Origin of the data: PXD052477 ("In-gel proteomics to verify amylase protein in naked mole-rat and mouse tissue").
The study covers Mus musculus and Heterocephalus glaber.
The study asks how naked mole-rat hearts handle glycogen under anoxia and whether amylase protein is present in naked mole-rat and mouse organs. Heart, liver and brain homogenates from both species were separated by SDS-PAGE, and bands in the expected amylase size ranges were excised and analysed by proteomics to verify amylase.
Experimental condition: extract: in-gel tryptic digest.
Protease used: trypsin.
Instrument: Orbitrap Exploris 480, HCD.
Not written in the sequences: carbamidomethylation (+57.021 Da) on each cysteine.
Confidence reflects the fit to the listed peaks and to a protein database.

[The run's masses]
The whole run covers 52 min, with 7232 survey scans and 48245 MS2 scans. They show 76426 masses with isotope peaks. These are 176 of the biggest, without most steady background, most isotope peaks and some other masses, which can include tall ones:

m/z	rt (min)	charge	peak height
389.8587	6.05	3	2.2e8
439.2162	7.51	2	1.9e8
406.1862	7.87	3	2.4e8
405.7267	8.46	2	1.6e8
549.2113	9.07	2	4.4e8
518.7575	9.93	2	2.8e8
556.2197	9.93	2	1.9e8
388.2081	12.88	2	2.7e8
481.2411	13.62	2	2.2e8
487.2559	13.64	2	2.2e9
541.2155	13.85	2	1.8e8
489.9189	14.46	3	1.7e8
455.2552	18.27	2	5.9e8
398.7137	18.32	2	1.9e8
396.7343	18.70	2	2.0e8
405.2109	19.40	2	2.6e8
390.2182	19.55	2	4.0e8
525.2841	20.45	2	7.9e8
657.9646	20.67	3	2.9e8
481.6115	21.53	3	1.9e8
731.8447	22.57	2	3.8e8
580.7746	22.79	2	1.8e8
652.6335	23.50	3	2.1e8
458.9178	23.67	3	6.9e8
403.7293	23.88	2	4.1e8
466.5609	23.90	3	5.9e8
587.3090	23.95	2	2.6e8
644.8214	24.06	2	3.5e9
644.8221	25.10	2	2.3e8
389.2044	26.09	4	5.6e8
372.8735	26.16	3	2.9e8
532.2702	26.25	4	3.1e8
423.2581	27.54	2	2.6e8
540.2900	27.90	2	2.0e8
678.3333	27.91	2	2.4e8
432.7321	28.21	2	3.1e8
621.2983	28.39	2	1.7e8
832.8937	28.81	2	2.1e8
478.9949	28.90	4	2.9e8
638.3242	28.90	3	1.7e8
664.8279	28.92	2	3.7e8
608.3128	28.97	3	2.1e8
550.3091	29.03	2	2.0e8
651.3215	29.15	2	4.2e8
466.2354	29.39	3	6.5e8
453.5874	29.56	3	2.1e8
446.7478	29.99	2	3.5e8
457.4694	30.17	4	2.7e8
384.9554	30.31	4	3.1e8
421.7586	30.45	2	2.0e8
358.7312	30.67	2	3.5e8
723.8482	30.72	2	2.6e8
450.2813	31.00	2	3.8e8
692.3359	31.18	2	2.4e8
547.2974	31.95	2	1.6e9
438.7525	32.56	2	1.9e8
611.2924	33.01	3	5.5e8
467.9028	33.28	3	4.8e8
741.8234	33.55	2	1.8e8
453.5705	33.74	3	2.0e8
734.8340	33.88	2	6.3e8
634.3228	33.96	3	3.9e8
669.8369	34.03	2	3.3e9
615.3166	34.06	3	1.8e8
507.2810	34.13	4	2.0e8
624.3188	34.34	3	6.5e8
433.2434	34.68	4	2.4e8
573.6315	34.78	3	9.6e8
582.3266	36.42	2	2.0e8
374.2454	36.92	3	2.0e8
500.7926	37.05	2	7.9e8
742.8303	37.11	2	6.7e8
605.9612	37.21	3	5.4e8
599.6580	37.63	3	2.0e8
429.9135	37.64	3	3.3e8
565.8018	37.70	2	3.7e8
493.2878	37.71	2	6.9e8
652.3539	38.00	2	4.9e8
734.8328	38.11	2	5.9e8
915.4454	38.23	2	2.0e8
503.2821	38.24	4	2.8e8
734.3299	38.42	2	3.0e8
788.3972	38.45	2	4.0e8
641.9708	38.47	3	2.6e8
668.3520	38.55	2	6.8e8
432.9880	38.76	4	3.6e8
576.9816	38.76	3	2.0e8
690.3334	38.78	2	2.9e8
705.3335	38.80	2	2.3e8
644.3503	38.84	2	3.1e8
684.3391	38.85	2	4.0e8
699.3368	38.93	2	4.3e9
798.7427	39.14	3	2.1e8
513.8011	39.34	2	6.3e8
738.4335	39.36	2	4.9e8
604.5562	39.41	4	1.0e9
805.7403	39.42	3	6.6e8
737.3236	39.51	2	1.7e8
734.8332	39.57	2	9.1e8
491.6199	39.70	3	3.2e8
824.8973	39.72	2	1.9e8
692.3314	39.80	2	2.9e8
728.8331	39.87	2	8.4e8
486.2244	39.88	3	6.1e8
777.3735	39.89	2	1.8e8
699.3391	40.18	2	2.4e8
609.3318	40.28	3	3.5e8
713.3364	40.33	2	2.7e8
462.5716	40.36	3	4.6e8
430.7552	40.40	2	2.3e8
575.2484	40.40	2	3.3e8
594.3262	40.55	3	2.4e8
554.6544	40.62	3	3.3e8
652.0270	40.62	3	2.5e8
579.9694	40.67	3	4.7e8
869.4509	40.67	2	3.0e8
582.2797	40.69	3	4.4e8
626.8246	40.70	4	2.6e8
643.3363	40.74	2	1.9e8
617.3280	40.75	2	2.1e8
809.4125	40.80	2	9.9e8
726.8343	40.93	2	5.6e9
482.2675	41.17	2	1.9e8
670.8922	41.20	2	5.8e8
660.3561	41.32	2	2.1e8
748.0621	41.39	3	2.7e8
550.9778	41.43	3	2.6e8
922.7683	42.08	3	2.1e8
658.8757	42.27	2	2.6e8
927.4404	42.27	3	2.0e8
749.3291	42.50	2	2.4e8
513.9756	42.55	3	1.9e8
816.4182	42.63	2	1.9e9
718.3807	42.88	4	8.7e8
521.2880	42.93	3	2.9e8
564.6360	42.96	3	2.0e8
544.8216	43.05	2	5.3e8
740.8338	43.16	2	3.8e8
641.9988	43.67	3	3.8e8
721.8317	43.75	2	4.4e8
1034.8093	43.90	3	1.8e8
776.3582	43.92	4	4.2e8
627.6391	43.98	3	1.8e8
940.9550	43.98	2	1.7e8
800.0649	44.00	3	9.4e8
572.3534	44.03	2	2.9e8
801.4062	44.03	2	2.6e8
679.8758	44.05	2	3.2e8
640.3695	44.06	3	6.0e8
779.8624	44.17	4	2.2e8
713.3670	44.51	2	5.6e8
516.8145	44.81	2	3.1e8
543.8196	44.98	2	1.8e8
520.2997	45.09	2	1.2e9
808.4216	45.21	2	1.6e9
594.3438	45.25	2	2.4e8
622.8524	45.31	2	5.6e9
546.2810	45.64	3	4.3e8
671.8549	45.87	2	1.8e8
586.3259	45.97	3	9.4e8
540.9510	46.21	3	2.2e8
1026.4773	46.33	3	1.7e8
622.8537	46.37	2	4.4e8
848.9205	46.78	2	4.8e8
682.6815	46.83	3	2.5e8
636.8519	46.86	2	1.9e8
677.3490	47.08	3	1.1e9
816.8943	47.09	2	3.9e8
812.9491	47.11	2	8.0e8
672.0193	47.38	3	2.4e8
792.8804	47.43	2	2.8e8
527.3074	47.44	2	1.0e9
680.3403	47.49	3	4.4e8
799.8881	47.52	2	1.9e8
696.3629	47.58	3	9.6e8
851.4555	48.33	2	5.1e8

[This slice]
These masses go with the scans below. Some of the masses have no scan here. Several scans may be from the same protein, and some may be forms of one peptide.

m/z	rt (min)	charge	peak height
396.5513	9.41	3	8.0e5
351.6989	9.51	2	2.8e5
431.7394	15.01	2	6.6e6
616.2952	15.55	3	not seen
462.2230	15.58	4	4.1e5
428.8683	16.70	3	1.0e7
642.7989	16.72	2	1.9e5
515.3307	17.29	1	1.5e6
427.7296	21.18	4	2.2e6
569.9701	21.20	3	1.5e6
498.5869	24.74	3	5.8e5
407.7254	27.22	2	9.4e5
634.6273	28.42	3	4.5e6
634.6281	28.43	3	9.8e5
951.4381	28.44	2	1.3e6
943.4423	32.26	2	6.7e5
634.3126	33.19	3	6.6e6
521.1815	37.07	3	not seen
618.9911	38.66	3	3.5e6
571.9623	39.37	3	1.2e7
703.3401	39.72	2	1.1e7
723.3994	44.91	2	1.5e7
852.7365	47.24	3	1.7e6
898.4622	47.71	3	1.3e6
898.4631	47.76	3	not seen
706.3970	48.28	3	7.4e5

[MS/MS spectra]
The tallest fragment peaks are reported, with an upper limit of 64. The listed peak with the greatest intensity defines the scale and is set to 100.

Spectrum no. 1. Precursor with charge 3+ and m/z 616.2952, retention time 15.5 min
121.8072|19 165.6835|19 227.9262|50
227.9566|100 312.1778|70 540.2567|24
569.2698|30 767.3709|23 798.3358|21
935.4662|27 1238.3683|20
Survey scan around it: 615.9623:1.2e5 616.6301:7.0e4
Proposed peptide: ARDPEPTPALHSM(ox)DHR via the M+1 peak, very likely, 85%
Fragment matches: 312.18 (y2) | 798.34 (y6) | 540.26 (y9^2) | 569.27 (b5) | 767.37 (b7) | 935.47 (b9)

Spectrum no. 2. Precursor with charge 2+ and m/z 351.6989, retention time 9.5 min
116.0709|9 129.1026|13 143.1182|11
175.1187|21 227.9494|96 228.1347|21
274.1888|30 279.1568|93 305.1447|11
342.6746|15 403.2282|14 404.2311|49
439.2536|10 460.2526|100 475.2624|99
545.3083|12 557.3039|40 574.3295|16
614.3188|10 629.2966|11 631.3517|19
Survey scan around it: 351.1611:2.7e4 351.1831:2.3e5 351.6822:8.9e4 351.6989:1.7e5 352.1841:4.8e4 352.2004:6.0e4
Proposed peptide: AGVASAAR, very likely, 95%
Fragment matches: 175.12 (y1) | 475.26 (y5) | 574.33 (y6) | 631.35 (y7) | 228.13 (b3) | 557.30 (y6-NH3) | 279.16 (y6-NH3^2) | 614.32 (y7-NH3)

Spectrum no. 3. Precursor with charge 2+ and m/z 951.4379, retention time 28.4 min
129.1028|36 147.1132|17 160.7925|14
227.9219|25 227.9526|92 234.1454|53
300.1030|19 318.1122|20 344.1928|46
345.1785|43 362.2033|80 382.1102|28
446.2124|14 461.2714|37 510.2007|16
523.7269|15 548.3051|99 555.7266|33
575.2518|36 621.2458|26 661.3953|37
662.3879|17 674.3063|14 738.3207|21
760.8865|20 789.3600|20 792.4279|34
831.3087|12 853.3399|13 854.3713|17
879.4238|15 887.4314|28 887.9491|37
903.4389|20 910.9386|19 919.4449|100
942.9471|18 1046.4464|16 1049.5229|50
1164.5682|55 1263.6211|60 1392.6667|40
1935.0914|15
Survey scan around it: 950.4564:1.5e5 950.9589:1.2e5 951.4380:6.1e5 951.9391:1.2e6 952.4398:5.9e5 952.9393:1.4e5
Proposed peptide: M(ox)SM(ox)KEVDEQMLSVQSK, near certain, 99%
Fragment matches: 147.11 (y1) | 234.15 (y2) | 362.20 (y3) | 461.27 (y4) | 548.31 (y5) | 661.40 (y6) | 792.43 (y7) | 1049.52 (y9) | 1164.57 (y10) | 1263.62 (y11) | 1392.67 (y12) | 760.89 (y13^2) | 382.11 (b3) | 510.20 (b4) | 738.32 (b6) | 853.34 (b7) | 555.73 (b9^2) | 621.25 (b10^2) | 129.10 (y1-H2O) | 344.19 (y3-H2O) | 345.18 (y3-NH3) | 318.11 (b3-CH4SO) | 575.25 (b5-CH4SO) | 1046.45 (b9-CH4SO)

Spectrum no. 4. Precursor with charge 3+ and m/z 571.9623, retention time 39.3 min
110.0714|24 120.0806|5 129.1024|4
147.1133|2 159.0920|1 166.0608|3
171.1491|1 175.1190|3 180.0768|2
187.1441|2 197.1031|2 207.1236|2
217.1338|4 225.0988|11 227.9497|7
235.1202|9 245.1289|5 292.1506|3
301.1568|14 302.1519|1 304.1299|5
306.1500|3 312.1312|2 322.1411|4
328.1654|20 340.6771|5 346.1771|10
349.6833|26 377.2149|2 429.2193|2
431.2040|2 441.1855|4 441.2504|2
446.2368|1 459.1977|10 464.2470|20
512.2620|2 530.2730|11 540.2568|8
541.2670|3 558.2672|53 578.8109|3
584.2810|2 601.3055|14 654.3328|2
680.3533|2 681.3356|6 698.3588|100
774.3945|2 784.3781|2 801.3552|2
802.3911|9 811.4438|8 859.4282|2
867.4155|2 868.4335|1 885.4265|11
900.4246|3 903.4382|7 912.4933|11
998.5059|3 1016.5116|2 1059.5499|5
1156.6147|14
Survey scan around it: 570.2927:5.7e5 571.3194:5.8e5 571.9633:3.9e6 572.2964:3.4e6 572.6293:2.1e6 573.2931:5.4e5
Proposed peptide: HSSFVPFTIPHSTTR, near certain, 99%
Fragment matches: 175.12 (y1) | 377.21 (y3) | 464.25 (y4) | 601.31 (y5) | 301.16 (y5^2) | 698.36 (y6) | 349.68 (y6^2) | 811.44 (y7) | 912.49 (y8) | 1059.55 (y9) | 1156.61 (y10) | 578.81 (y10^2) | 225.10 (b2) | 312.13 (b3) | 459.20 (b4) | 558.27 (b5) | 328.17 (b6^2) | 802.39 (b7) | 903.44 (b8) | 446.24 (y4-H2O) | 584.28 (y5-NH3) | 292.15 (y5-H2O^2) | 680.35 (y6-H2O) | 681.34 (y6-NH3) | 340.68 (y6-H2O^2) | 441.19 (b4-H2O) | 540.26 (b5-H2O) | 784.38 (b7-H2O) | 885.43 (b8-H2O) | 998.51 (b9-H2O) | 197.10 (a2) | 431.20 (a4) | 530.27 (a5) | 774.39 (a7) | 207.12 (PH-CO internal) | 217.13 (PF-CO internal) | 235.12 (PH internal) | 245.13 (PF internal) | 304.13 (SSF-H2O internal) | 322.14 (SSF internal) | 346.18 (PFT internal) | 110.07 (imm H) | 120.08 (imm F)

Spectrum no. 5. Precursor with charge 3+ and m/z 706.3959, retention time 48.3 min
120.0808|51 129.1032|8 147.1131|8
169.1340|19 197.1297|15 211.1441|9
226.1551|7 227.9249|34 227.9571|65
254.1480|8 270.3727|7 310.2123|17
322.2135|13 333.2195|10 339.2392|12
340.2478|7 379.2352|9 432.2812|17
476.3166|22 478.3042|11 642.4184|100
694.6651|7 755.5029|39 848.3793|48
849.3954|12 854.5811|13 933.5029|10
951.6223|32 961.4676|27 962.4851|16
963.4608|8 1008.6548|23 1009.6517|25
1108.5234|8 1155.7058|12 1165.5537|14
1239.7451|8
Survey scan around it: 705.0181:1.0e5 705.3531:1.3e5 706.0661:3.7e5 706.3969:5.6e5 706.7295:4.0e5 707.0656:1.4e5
Proposed peptide: SKVM(ox)QEEIFGPVLPIVSVK via the M+1 peak, near certain, 99%
Fragment matches: 147.11 (y1) | 432.28 (y4) | 642.42 (y6) | 755.50 (y7) | 854.58 (y8) | 951.62 (y9) | 476.32 (y9^2) | 1008.65 (y10) | 1155.71 (y11) | 848.38 (b7) | 961.47 (b8) | 1108.52 (b9) | 1165.55 (b10) | 129.10 (y1-H2O) | 169.13 (PV-CO internal) | 197.13 (PV internal) | 211.14 (LP internal) | 254.15 (GPV internal) | 310.21 (PVL internal) | 120.08 (imm F) | 1009.65 (y10 M+1)

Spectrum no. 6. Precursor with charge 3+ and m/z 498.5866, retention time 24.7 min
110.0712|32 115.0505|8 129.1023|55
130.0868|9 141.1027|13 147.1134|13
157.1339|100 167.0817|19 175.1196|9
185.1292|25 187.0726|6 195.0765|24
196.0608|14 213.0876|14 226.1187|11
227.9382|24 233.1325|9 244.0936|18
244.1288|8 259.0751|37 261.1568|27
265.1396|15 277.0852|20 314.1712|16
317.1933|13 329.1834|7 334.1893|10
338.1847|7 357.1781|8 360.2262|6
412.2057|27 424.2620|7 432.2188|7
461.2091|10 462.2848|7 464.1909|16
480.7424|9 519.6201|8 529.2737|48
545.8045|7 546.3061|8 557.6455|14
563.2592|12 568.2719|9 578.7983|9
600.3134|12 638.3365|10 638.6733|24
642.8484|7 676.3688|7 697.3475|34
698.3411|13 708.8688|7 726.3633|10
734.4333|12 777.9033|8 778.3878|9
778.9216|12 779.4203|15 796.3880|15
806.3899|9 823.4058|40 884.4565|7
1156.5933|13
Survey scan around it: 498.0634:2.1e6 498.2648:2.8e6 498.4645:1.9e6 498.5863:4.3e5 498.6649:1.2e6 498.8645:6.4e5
Proposed peptide: SLHTEEVPAPDAAR via the M+1 peak, near certain, 99%
Fragment matches: 175.12 (y1) | 317.19 (y3) | 432.22 (y4) | 529.27 (y5) | 265.14 (y5^2) | 600.31 (y6) | 338.18 (b3) | 568.27 (b5) | 796.39 (b7) | 778.39 (b7-H2O) | 110.07 (imm H)

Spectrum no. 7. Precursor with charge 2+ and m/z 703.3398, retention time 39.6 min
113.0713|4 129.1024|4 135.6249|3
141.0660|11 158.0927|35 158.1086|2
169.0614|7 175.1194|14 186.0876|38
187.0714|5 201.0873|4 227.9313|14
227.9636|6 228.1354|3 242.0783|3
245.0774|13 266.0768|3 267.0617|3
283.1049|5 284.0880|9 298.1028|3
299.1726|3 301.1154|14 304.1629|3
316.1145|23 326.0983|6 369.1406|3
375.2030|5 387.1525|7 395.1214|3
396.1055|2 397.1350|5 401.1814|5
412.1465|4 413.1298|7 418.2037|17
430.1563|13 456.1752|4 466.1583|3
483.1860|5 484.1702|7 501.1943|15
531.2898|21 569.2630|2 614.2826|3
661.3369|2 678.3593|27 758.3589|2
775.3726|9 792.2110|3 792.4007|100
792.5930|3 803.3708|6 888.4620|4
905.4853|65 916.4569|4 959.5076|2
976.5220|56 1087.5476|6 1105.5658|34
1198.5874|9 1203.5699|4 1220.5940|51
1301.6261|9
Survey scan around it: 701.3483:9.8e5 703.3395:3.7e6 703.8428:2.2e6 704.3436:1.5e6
Proposed peptide: NADEAINFINER, near certain, 99%
Fragment matches: 175.12 (y1) | 304.16 (y2) | 418.20 (y3) | 531.29 (y4) | 678.36 (y5) | 792.40 (y6) | 905.49 (y7) | 976.52 (y8) | 1105.57 (y9) | 1220.59 (y10) | 186.09 (b2) | 301.12 (b3) | 430.16 (b4) | 501.19 (b5) | 614.28 (b6) | 401.18 (y3-NH3) | 661.34 (y5-NH3) | 775.37 (y6-NH3) | 888.46 (y7-NH3) | 1087.55 (y9-H2O) | 1203.57 (y10-NH3) | 169.06 (b2-NH3) | 283.10 (b3-H2O) | 284.09 (b3-NH3) | 412.15 (b4-H2O) | 413.13 (b4-NH3) | 483.19 (b5-H2O) | 484.17 (b5-NH3) | 158.09 (a2) | 187.07 (AD internal) | 201.09 (EA internal) | 228.14 (IN internal) | 245.08 (DE internal) | 298.10 (ADE-H2O internal) | 299.17 (AIN internal) | 316.11 (ADE internal) | 375.20 (INF internal) | 387.15 (ADEA internal)

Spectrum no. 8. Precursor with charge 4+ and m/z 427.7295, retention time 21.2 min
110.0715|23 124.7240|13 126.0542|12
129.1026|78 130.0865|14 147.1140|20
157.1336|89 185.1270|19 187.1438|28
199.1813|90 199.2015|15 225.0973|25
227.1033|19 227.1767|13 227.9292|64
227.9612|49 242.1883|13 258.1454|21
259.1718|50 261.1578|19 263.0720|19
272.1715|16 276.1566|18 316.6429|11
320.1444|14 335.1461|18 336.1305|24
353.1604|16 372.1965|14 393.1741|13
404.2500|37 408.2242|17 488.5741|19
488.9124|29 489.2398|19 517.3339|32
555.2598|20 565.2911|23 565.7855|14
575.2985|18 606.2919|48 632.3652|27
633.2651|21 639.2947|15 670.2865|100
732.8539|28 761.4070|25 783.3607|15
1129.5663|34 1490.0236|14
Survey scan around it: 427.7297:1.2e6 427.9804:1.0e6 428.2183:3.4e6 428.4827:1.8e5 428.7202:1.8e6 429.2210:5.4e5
Proposed peptide: LIQSHPEAAEDLKEK, near certain, 99%
Fragment matches: 147.11 (y1) | 276.16 (y2) | 404.25 (y3) | 517.33 (y4) | 259.17 (y4^2) | 632.37 (y5) | 761.41 (y6) | 1129.57 (y10) | 565.29 (y10^2) | 227.18 (b2) | 129.10 (y1-H2O) | 130.09 (y1-NH3) | 258.15 (y2-H2O) | 372.20 (y6-H2O^2) | 732.85 (y13-NH3^2) | 199.18 (a2) | 335.15 (QSH-H2O internal) | 353.16 (QSH internal) | 110.07 (imm H)

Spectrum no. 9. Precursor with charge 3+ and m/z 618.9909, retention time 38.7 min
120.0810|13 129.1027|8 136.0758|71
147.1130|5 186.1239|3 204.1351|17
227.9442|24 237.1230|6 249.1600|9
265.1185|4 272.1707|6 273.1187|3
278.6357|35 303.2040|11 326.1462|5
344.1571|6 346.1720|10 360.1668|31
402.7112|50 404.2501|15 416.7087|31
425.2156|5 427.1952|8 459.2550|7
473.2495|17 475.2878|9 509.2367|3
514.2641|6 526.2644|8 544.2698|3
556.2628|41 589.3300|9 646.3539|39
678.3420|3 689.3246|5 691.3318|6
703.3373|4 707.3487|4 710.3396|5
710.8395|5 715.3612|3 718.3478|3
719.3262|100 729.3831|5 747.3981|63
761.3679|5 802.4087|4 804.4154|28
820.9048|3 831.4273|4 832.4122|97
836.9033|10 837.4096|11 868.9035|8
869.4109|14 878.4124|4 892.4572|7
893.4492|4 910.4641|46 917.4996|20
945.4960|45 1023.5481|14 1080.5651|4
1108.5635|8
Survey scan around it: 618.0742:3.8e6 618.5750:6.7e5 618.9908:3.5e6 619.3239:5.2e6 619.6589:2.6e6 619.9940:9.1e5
Proposed peptide: HRFDYILYTGNATVGK, near certain, 99%
Fragment matches: 147.11 (y1) | 204.14 (y2) | 303.20 (y3) | 404.25 (y4) | 475.29 (y5) | 589.33 (y6) | 646.35 (y7) | 747.40 (y8) | 910.46 (y9) | 1023.55 (y10) | 556.26 (b4) | 278.64 (b4^2) | 719.33 (b5) | 360.17 (b5^2) | 832.41 (b6) | 416.71 (b6^2) | 945.50 (b7) | 473.25 (b7^2) | 1108.56 (b8) | 129.10 (y1-H2O) | 186.12 (y2-H2O) | 729.38 (y8-H2O) | 892.46 (y9-H2O) | 691.33 (a5) | 804.42 (a6) | 917.50 (a7) | 1080.57 (a8) | 237.12 (YT-CO internal) | 265.12 (YT internal) | 273.12 (TGN internal) | 344.16 (TGNA internal) | 120.08 (imm F) | 136.08 (imm Y)

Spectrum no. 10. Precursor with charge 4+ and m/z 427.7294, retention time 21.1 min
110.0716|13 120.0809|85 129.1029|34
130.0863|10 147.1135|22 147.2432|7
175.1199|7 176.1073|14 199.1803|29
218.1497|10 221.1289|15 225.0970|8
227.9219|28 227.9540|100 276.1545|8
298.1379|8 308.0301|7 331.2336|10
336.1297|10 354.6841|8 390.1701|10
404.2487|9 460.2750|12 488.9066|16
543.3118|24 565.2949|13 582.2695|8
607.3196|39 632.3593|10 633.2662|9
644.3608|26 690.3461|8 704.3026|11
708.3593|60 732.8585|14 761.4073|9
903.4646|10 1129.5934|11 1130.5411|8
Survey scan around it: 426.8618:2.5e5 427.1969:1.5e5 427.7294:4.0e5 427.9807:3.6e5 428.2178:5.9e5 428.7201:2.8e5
The same precursor as scan 8 and at about the same time. Shared peaks include that scan's y1, y2, y3, y5, y6 and y10^2.
Proposed peptide: LIQSHPEAAEDLKEK, near certain, 99%
Fragment matches: 147.11 (y1) | 276.15 (y2) | 404.25 (y3) | 632.36 (y5) | 761.41 (y6) | 903.46 (y8) | 1129.59 (y10) | 565.29 (y10^2) | 129.10 (y1-H2O) | 130.09 (y1-NH3) | 732.86 (y13-NH3^2) | 708.36 (b13-NH3^2) | 199.18 (a2) | 298.14 (PEA internal) | 110.07 (imm H)

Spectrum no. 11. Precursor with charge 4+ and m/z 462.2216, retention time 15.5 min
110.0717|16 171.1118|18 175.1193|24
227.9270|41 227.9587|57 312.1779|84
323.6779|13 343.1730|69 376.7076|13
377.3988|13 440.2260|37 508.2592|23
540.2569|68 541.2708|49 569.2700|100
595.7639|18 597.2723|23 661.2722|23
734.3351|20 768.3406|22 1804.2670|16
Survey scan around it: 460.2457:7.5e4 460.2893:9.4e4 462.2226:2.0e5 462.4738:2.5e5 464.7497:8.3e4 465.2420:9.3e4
Proposed peptide: ARDPEPTPALHSM(ox)DHR, very likely, 90%
Fragment matches: 175.12 (y1) | 312.18 (y2) | 661.27 (y5) | 540.26 (y9^2) | 343.17 (b3) | 440.23 (b4) | 569.27 (b5) | 597.27 (y5-CH4SO) | 734.34 (y6-CH4SO) | 508.26 (y9-CH4SO^2) | 541.27 (a5) | 110.07 (imm H)

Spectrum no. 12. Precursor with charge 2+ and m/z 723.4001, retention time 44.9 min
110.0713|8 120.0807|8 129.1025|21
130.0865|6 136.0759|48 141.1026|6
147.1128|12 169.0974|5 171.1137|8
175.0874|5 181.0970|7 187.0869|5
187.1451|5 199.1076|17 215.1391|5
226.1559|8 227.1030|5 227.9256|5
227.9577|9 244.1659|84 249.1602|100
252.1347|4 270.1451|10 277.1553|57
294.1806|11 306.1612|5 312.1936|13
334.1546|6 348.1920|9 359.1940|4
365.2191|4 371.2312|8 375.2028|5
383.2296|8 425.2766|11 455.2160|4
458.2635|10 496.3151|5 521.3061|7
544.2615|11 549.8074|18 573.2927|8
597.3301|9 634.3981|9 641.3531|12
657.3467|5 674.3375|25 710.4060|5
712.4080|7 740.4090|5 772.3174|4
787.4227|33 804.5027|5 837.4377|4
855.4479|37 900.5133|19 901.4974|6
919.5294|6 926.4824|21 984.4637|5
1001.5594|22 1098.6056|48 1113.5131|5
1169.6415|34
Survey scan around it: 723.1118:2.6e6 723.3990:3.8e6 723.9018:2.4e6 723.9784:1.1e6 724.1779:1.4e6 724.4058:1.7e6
Proposed peptide: YIAPTILTDVDPK, near certain, 99%
Fragment matches: 147.11 (y1) | 244.17 (y2) | 359.19 (y3) | 458.26 (y4) | 573.29 (y5) | 674.34 (y6) | 787.42 (y7) | 900.51 (y8) | 1001.56 (y9) | 1098.61 (y10) | 549.81 (y10^2) | 1169.64 (y11) | 277.16 (b2) | 348.19 (b3) | 129.10 (y1-H2O) | 130.09 (y1-NH3) | 226.16 (y2-H2O) | 249.16 (a2) | 141.10 (AP-CO internal) | 169.10 (AP internal) | 171.11 (PT-CO internal) | 181.10 (PT-H2O internal) | 187.15 (TI-CO internal) | 199.11 (PT internal) | 215.14 (TI internal) | 252.13 (APT-H2O internal) | 270.15 (APT internal) | 294.18 (PTI-H2O internal) | 312.19 (PTI internal) | 383.23 (IAPT internal) | 425.28 (PTIL internal) | 641.35 (PTILTD internal) | 136.08 (imm Y)

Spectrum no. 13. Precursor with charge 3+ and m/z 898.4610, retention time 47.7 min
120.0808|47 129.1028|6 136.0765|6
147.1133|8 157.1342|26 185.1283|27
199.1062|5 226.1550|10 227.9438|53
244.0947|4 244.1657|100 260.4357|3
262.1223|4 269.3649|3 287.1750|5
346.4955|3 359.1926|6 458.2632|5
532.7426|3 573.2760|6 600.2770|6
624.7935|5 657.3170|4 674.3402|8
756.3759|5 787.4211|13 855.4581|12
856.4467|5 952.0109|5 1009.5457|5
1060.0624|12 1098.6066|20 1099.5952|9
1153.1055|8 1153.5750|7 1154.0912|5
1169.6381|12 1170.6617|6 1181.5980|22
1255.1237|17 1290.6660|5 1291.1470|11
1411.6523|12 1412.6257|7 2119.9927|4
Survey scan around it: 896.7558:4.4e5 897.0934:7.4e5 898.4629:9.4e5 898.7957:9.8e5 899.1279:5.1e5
Relative to scan 12, this peptide measures about 1247.58 Da heavier. The peaks in common include scan 12's y1, y2, y3, y4, y6, y7, y10 and y11.
Proposed peptide: IAFGGETDEATRYIAPTILTDVDPK, near certain, 99%
Fragment matches: 147.11 (y1) | 244.17 (y2) | 359.19 (y3) | 458.26 (y4) | 674.34 (y6) | 787.42 (y7) | 1098.61 (y10) | 1169.64 (y11) | 952.01 (y17^2) | 1009.55 (y18^2) | 1060.06 (y19^2) | 1181.60 (y22^2) | 1255.12 (y23^2) | 1290.67 (y24^2) | 185.13 (b2) | 624.79 (b12^2) | 1411.65 (b13) | 129.10 (y1-H2O) | 226.16 (y2-H2O) | 657.32 (y6-NH3) | 157.13 (a2) | 199.11 (PT internal) | 244.09 (GGE internal) | 120.08 (imm F) | 136.08 (imm Y)

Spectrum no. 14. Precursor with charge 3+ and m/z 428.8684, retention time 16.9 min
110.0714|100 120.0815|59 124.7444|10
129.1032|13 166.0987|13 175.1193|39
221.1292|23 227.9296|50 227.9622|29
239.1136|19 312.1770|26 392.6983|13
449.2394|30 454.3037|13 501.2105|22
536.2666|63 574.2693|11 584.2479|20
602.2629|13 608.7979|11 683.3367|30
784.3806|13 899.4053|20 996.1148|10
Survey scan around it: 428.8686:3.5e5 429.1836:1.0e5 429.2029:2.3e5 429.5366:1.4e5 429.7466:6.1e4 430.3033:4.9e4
Proposed peptide: HTFDTFSHHR, near certain, 99%
Fragment matches: 175.12 (y1) | 312.18 (y2) | 449.24 (y3) | 536.27 (y4) | 683.34 (y5) | 784.38 (y6) | 392.70 (y6^2) | 899.41 (y7) | 574.27 (y9^2) | 239.11 (b2) | 501.21 (b4) | 602.26 (b5) | 584.25 (b5-H2O) | 110.07 (imm H) | 120.08 (imm F)

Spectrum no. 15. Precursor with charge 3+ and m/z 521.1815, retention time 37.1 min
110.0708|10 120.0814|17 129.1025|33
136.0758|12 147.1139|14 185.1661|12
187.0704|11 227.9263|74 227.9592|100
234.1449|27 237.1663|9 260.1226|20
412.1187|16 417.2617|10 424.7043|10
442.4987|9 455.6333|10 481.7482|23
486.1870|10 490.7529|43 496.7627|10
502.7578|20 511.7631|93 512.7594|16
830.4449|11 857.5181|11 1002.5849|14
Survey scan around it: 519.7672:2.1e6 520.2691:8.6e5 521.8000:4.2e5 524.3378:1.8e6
Proposed peptide: unknown

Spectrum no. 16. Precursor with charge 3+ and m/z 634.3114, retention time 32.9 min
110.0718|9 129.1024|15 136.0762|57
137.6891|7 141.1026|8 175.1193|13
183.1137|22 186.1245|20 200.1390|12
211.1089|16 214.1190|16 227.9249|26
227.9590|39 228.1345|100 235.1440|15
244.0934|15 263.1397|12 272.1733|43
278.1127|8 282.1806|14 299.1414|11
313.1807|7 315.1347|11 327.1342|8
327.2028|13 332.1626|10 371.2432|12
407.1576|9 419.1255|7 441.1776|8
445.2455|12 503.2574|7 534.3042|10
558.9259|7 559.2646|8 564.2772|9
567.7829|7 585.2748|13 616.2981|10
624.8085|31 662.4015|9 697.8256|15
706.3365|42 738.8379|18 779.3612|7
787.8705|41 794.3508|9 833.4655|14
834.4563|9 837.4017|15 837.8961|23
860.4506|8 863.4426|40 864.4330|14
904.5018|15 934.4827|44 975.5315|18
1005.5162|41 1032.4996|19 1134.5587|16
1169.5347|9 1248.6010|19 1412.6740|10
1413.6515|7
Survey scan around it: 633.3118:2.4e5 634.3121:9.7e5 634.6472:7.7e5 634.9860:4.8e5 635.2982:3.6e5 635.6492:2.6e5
Proposed peptide: INVYYNEATGGNYVPRA, very likely, 85%
Fragment matches: 934.48 (y9) | 1005.52 (y10) | 503.26 (y10^2) | 1134.56 (y11) | 567.78 (y11^2) | 1248.60 (y12) | 624.81 (y12^2) | 706.34 (y13^2) | 787.87 (y14^2) | 837.40 (y15^2) | 228.13 (b2) | 327.20 (b3) | 559.26 (y11-NH3^2) | 616.30 (y12-NH3^2) | 697.83 (y13-NH3^2) | 779.36 (y14-NH3^2) | 211.11 (b2-NH3) | 200.14 (a2) | 186.12 (NV-CO internal) | 214.12 (NV internal) | 235.14 (VY-CO internal) | 244.09 (NE internal) | 263.14 (VY internal) | 278.11 (YN internal) | 299.14 (YY-CO internal) | 327.13 (YY internal) | 407.16 (YNE internal) | 441.18 (YYN internal) | 136.08 (imm Y) | 837.90 (y15^2 M+1)

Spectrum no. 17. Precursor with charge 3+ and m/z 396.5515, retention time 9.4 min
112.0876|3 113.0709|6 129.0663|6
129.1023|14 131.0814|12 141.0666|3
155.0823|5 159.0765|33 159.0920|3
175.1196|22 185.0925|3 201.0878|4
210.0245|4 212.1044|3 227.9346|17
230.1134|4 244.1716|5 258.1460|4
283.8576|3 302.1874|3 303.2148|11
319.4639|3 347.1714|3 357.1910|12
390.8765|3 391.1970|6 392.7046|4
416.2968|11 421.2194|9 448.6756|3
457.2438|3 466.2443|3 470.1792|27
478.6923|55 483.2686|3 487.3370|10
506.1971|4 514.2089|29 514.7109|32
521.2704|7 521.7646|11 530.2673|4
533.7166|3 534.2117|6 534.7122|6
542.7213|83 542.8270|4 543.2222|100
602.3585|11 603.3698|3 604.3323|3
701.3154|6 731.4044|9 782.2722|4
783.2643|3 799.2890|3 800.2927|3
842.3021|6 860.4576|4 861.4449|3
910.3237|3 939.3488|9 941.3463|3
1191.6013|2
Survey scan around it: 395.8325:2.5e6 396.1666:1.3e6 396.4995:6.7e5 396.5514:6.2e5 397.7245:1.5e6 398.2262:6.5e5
Proposed peptide: KQAEEDAIKR, near certain, 99%
Fragment matches: 175.12 (y1) | 303.21 (y2) | 416.30 (y3) | 487.34 (y4) | 244.17 (y4^2) | 602.36 (y5) | 731.40 (y6) | 860.46 (y7) | 466.24 (y8^2) | 530.27 (y9^2) | 457.24 (b4) | 701.32 (b6) | 521.27 (y9-H2O^2) | 521.76 (y9-NH3^2) | 390.88 (precursor-NH3^3) | 112.09 (imm R-NH3)

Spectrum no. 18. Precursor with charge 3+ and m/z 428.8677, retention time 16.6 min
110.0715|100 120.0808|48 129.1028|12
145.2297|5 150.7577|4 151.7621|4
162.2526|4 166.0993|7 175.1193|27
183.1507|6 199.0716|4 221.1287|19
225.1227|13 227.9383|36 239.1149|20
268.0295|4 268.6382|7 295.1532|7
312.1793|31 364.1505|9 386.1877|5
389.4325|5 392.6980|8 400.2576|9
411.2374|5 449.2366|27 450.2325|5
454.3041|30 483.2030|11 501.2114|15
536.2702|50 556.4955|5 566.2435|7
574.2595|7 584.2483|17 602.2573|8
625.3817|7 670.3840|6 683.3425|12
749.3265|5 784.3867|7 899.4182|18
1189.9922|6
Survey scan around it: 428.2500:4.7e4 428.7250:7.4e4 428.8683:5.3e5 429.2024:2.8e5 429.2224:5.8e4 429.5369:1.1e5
Same precursor as scan 14 and at about the same time. Shared peaks include that scan's y1, y2, y3, y4, y5, y6, y6^2 and y7.
Proposed peptide: HTFDTFSHHR, near certain, 99%
Fragment matches: 175.12 (y1) | 312.18 (y2) | 449.24 (y3) | 225.12 (y3^2) | 536.27 (y4) | 268.64 (y4^2) | 683.34 (y5) | 784.39 (y6) | 392.70 (y6^2) | 899.42 (y7) | 239.11 (b2) | 386.19 (b3) | 501.21 (b4) | 602.26 (b5) | 749.33 (b6) | 295.15 (y2-NH3) | 483.20 (b4-H2O) | 584.25 (b5-H2O) | 574.26 (a5) | 364.15 (TFD internal) | 110.07 (imm H) | 120.08 (imm F)

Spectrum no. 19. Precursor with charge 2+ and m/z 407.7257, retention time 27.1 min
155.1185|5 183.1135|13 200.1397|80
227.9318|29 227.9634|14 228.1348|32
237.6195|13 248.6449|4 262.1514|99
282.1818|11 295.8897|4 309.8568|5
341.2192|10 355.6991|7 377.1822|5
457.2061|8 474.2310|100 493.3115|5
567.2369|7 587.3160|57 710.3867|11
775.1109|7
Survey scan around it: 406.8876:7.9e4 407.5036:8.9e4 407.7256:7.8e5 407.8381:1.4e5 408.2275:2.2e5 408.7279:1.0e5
Proposed peptide: NLLPDSR, near certain, 98%
Fragment matches: 262.15 (y2) | 377.18 (y3) | 474.23 (y4) | 237.62 (y4^2) | 587.32 (y5) | 228.13 (b2) | 341.22 (b3) | 457.21 (y4-NH3) | 200.14 (a2)

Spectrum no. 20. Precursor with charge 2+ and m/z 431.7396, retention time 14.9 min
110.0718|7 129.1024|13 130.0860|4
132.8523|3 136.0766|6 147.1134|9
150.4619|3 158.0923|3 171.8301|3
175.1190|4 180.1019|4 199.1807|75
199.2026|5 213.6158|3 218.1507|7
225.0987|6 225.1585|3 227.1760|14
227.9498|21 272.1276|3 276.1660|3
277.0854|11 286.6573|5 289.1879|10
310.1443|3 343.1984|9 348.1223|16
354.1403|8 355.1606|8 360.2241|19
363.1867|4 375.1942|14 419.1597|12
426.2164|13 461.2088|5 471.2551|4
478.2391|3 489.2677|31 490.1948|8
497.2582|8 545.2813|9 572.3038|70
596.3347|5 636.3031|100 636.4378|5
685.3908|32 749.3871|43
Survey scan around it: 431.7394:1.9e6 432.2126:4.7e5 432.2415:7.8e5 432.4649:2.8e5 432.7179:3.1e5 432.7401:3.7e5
Proposed peptide: IIM(ox)EAAAK, near certain, 99%
Fragment matches: 147.11 (y1) | 218.15 (y2) | 289.19 (y3) | 360.22 (y4) | 489.27 (y5) | 636.30 (y6) | 749.39 (y7) | 375.19 (y7^2) | 227.18 (b2) | 129.10 (y1-H2O) | 130.09 (y1-NH3) | 343.20 (y4-NH3) | 471.26 (y5-H2O) | 572.30 (y6-CH4SO) | 310.14 (y6-NH3^2) | 685.39 (y7-CH4SO) | 199.18 (a2) | 277.09 (M(ox)E internal) | 348.12 (M(ox)EA internal) | 419.16 (M(ox)EAA internal) | 461.21 (IM(ox)EA internal)

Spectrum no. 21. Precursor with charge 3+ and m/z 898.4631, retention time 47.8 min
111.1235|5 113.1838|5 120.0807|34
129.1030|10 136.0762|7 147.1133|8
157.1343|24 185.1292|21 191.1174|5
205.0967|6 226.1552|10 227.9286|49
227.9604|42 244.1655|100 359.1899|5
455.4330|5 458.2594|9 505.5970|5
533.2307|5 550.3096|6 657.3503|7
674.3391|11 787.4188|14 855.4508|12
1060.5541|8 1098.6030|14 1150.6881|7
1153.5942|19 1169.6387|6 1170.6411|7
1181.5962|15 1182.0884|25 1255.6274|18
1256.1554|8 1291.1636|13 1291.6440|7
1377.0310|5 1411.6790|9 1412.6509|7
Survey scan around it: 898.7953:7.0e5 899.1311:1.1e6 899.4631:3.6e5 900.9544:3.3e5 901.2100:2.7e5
Same precursor as scan 13 and at about the same time. Recurring here: scan 13's y2, y3, y4, y6, y7, y10, y11 and y22^2.
Proposed peptide: IAFGGETDEATRYIAPTILTDVDPK, very likely, 90%
Fragment matches: 147.11 (y1) | 244.17 (y2) | 359.19 (y3) | 458.26 (y4) | 674.34 (y6) | 787.42 (y7) | 1098.60 (y10) | 1169.64 (y11) | 1181.60 (y22^2) | 185.13 (b2) | 129.10 (y1-H2O) | 226.16 (y2-H2O) | 157.13 (a2) | 205.10 (FG internal) | 120.08 (imm F) | 136.08 (imm Y) | 1170.64 (y11 M+1) | 1182.09 (y22^2 M+1)

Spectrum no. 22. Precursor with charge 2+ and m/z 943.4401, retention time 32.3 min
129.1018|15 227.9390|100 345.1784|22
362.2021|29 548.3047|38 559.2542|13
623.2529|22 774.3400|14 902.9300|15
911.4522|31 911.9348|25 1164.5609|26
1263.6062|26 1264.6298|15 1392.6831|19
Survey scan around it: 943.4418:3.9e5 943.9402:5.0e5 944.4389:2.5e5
Relative to scan 3, the neutral mass is about 16.00 Da lighter. Recurring here: scan 3's y3, y5, y10, y11 and y12.
Proposed peptide: MSM(ox)KEVDEQMLSVQSK, toss-up, 55% / M(ox)SMKEVDEQMLSVQSK, long shot, 35%
Positional isomers that this scan does not fully resolve.
Fragment matches for the first candidate: 362.20 (y3) | 548.30 (y5) | 1164.56 (y10) | 1263.61 (y11) | 1392.68 (y12) | 623.25 (b5) | 129.10 (y1-H2O) | 345.18 (y3-NH3) | 559.25 (b5-CH4SO)

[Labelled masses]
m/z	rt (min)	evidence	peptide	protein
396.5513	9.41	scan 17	KQAEEDAIKR	IQ motif and SEC7 domain-containing protein 1 (G5BAI1)
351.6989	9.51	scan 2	AGVASAAR	Kifc2
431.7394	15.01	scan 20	IIM(ox)EAAAK	Aldehyde dehydrogenase family 3 member A2 (G5BKL8)
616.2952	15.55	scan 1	ARDPEPTPALHSM(ox)DHR via the M+1 peak	IQ motif and SEC7 domain-containing protein 1 (G5BAI1)
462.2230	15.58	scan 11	ARDPEPTPALHSM(ox)DHR	IQ motif and SEC7 domain-containing protein 1 (G5BAI1)
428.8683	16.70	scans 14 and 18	HTFDTFSHHR	Aldehyde dehydrogenase family 3 member A2 (G5BKL8)
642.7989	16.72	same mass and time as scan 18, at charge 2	HTFDTFSHHR	Aldehyde dehydrogenase family 3 member A2 (G5BKL8)
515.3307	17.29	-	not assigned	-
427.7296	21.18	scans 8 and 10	LIQSHPEAAEDLKEK	Sptan1
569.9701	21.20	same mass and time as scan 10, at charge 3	LIQSHPEAAEDLKEK	Sptan1
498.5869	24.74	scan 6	SLHTEEVPAPDAAR via the M+1 peak	IQ motif and SEC7 domain-containing protein 1 (G5BAI1)
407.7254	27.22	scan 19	NLLPDSR	Coro1b
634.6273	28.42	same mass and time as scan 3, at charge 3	M(ox)SM(ox)KEVDEQMLSVQSK	Tubb4a
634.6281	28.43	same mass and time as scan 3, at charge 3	M(ox)SM(ox)KEVDEQMLSVQSK	Tubb4a
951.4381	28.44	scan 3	M(ox)SM(ox)KEVDEQMLSVQSK	Tubb4a
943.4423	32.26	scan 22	MSM(ox)KEVDEQMLSVQSK (site uncertain)	Tubb4a
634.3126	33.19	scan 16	INVYYNEATGGNYVPRA	Tubb4a
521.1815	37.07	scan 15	not assigned	-
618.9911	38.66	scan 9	HRFDYILYTGNATVGK	Aldehyde dehydrogenase family 3 member A2 (G5BKL8)
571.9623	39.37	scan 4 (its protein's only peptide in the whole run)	HSSFVPFTIPHSTTR	Cyp1a1 (rests on one peptide)
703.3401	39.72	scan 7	NADEAINFINER	Aldehyde dehydrogenase family 3 member A2 (G5BKL8)
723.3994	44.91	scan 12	YIAPTILTDVDPK	Aldehyde dehydrogenase family 3 member A2 (G5BKL8)
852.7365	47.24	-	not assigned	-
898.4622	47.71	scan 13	IAFGGETDEATRYIAPTILTDVDPK	Aldehyde dehydrogenase family 3 member A2 (G5BKL8)
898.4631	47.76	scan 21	IAFGGETDEATRYIAPTILTDVDPK	Aldehyde dehydrogenase family 3 member A2 (G5BKL8)
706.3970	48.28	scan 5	SKVM(ox)QEEIFGPVLPIVSVK via the M+1 peak	Aldehyde dehydrogenase family 3 member A2 (G5BKL8)

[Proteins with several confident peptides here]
- Scans 1, 6, 11 and 17: 3 peptides of IQ motif and SEC7 domain-containing protein 1 (GW7_02159, G5BAI1, Heterocephalus glaber). These scans cover residues 203-212 and 372-401 of its 1124 residues.
- Scans 3, 16 and 22: 2 peptides of Tubulin beta-4A chain (Tubb4a, Q9D6F9, Mus musculus). These scans cover residues 47-63 and 321-336 of its 444 residues.
- Scans 5, 7, 9, 12, 13, 14, 18, 20 and 21: 7 peptides of Aldehyde dehydrogenase family 3 member A2 (GW7_18023, G5BKL8, Heterocephalus glaber). These scans cover residues 176-199, 307-362 and 421-430 of its 583 residues.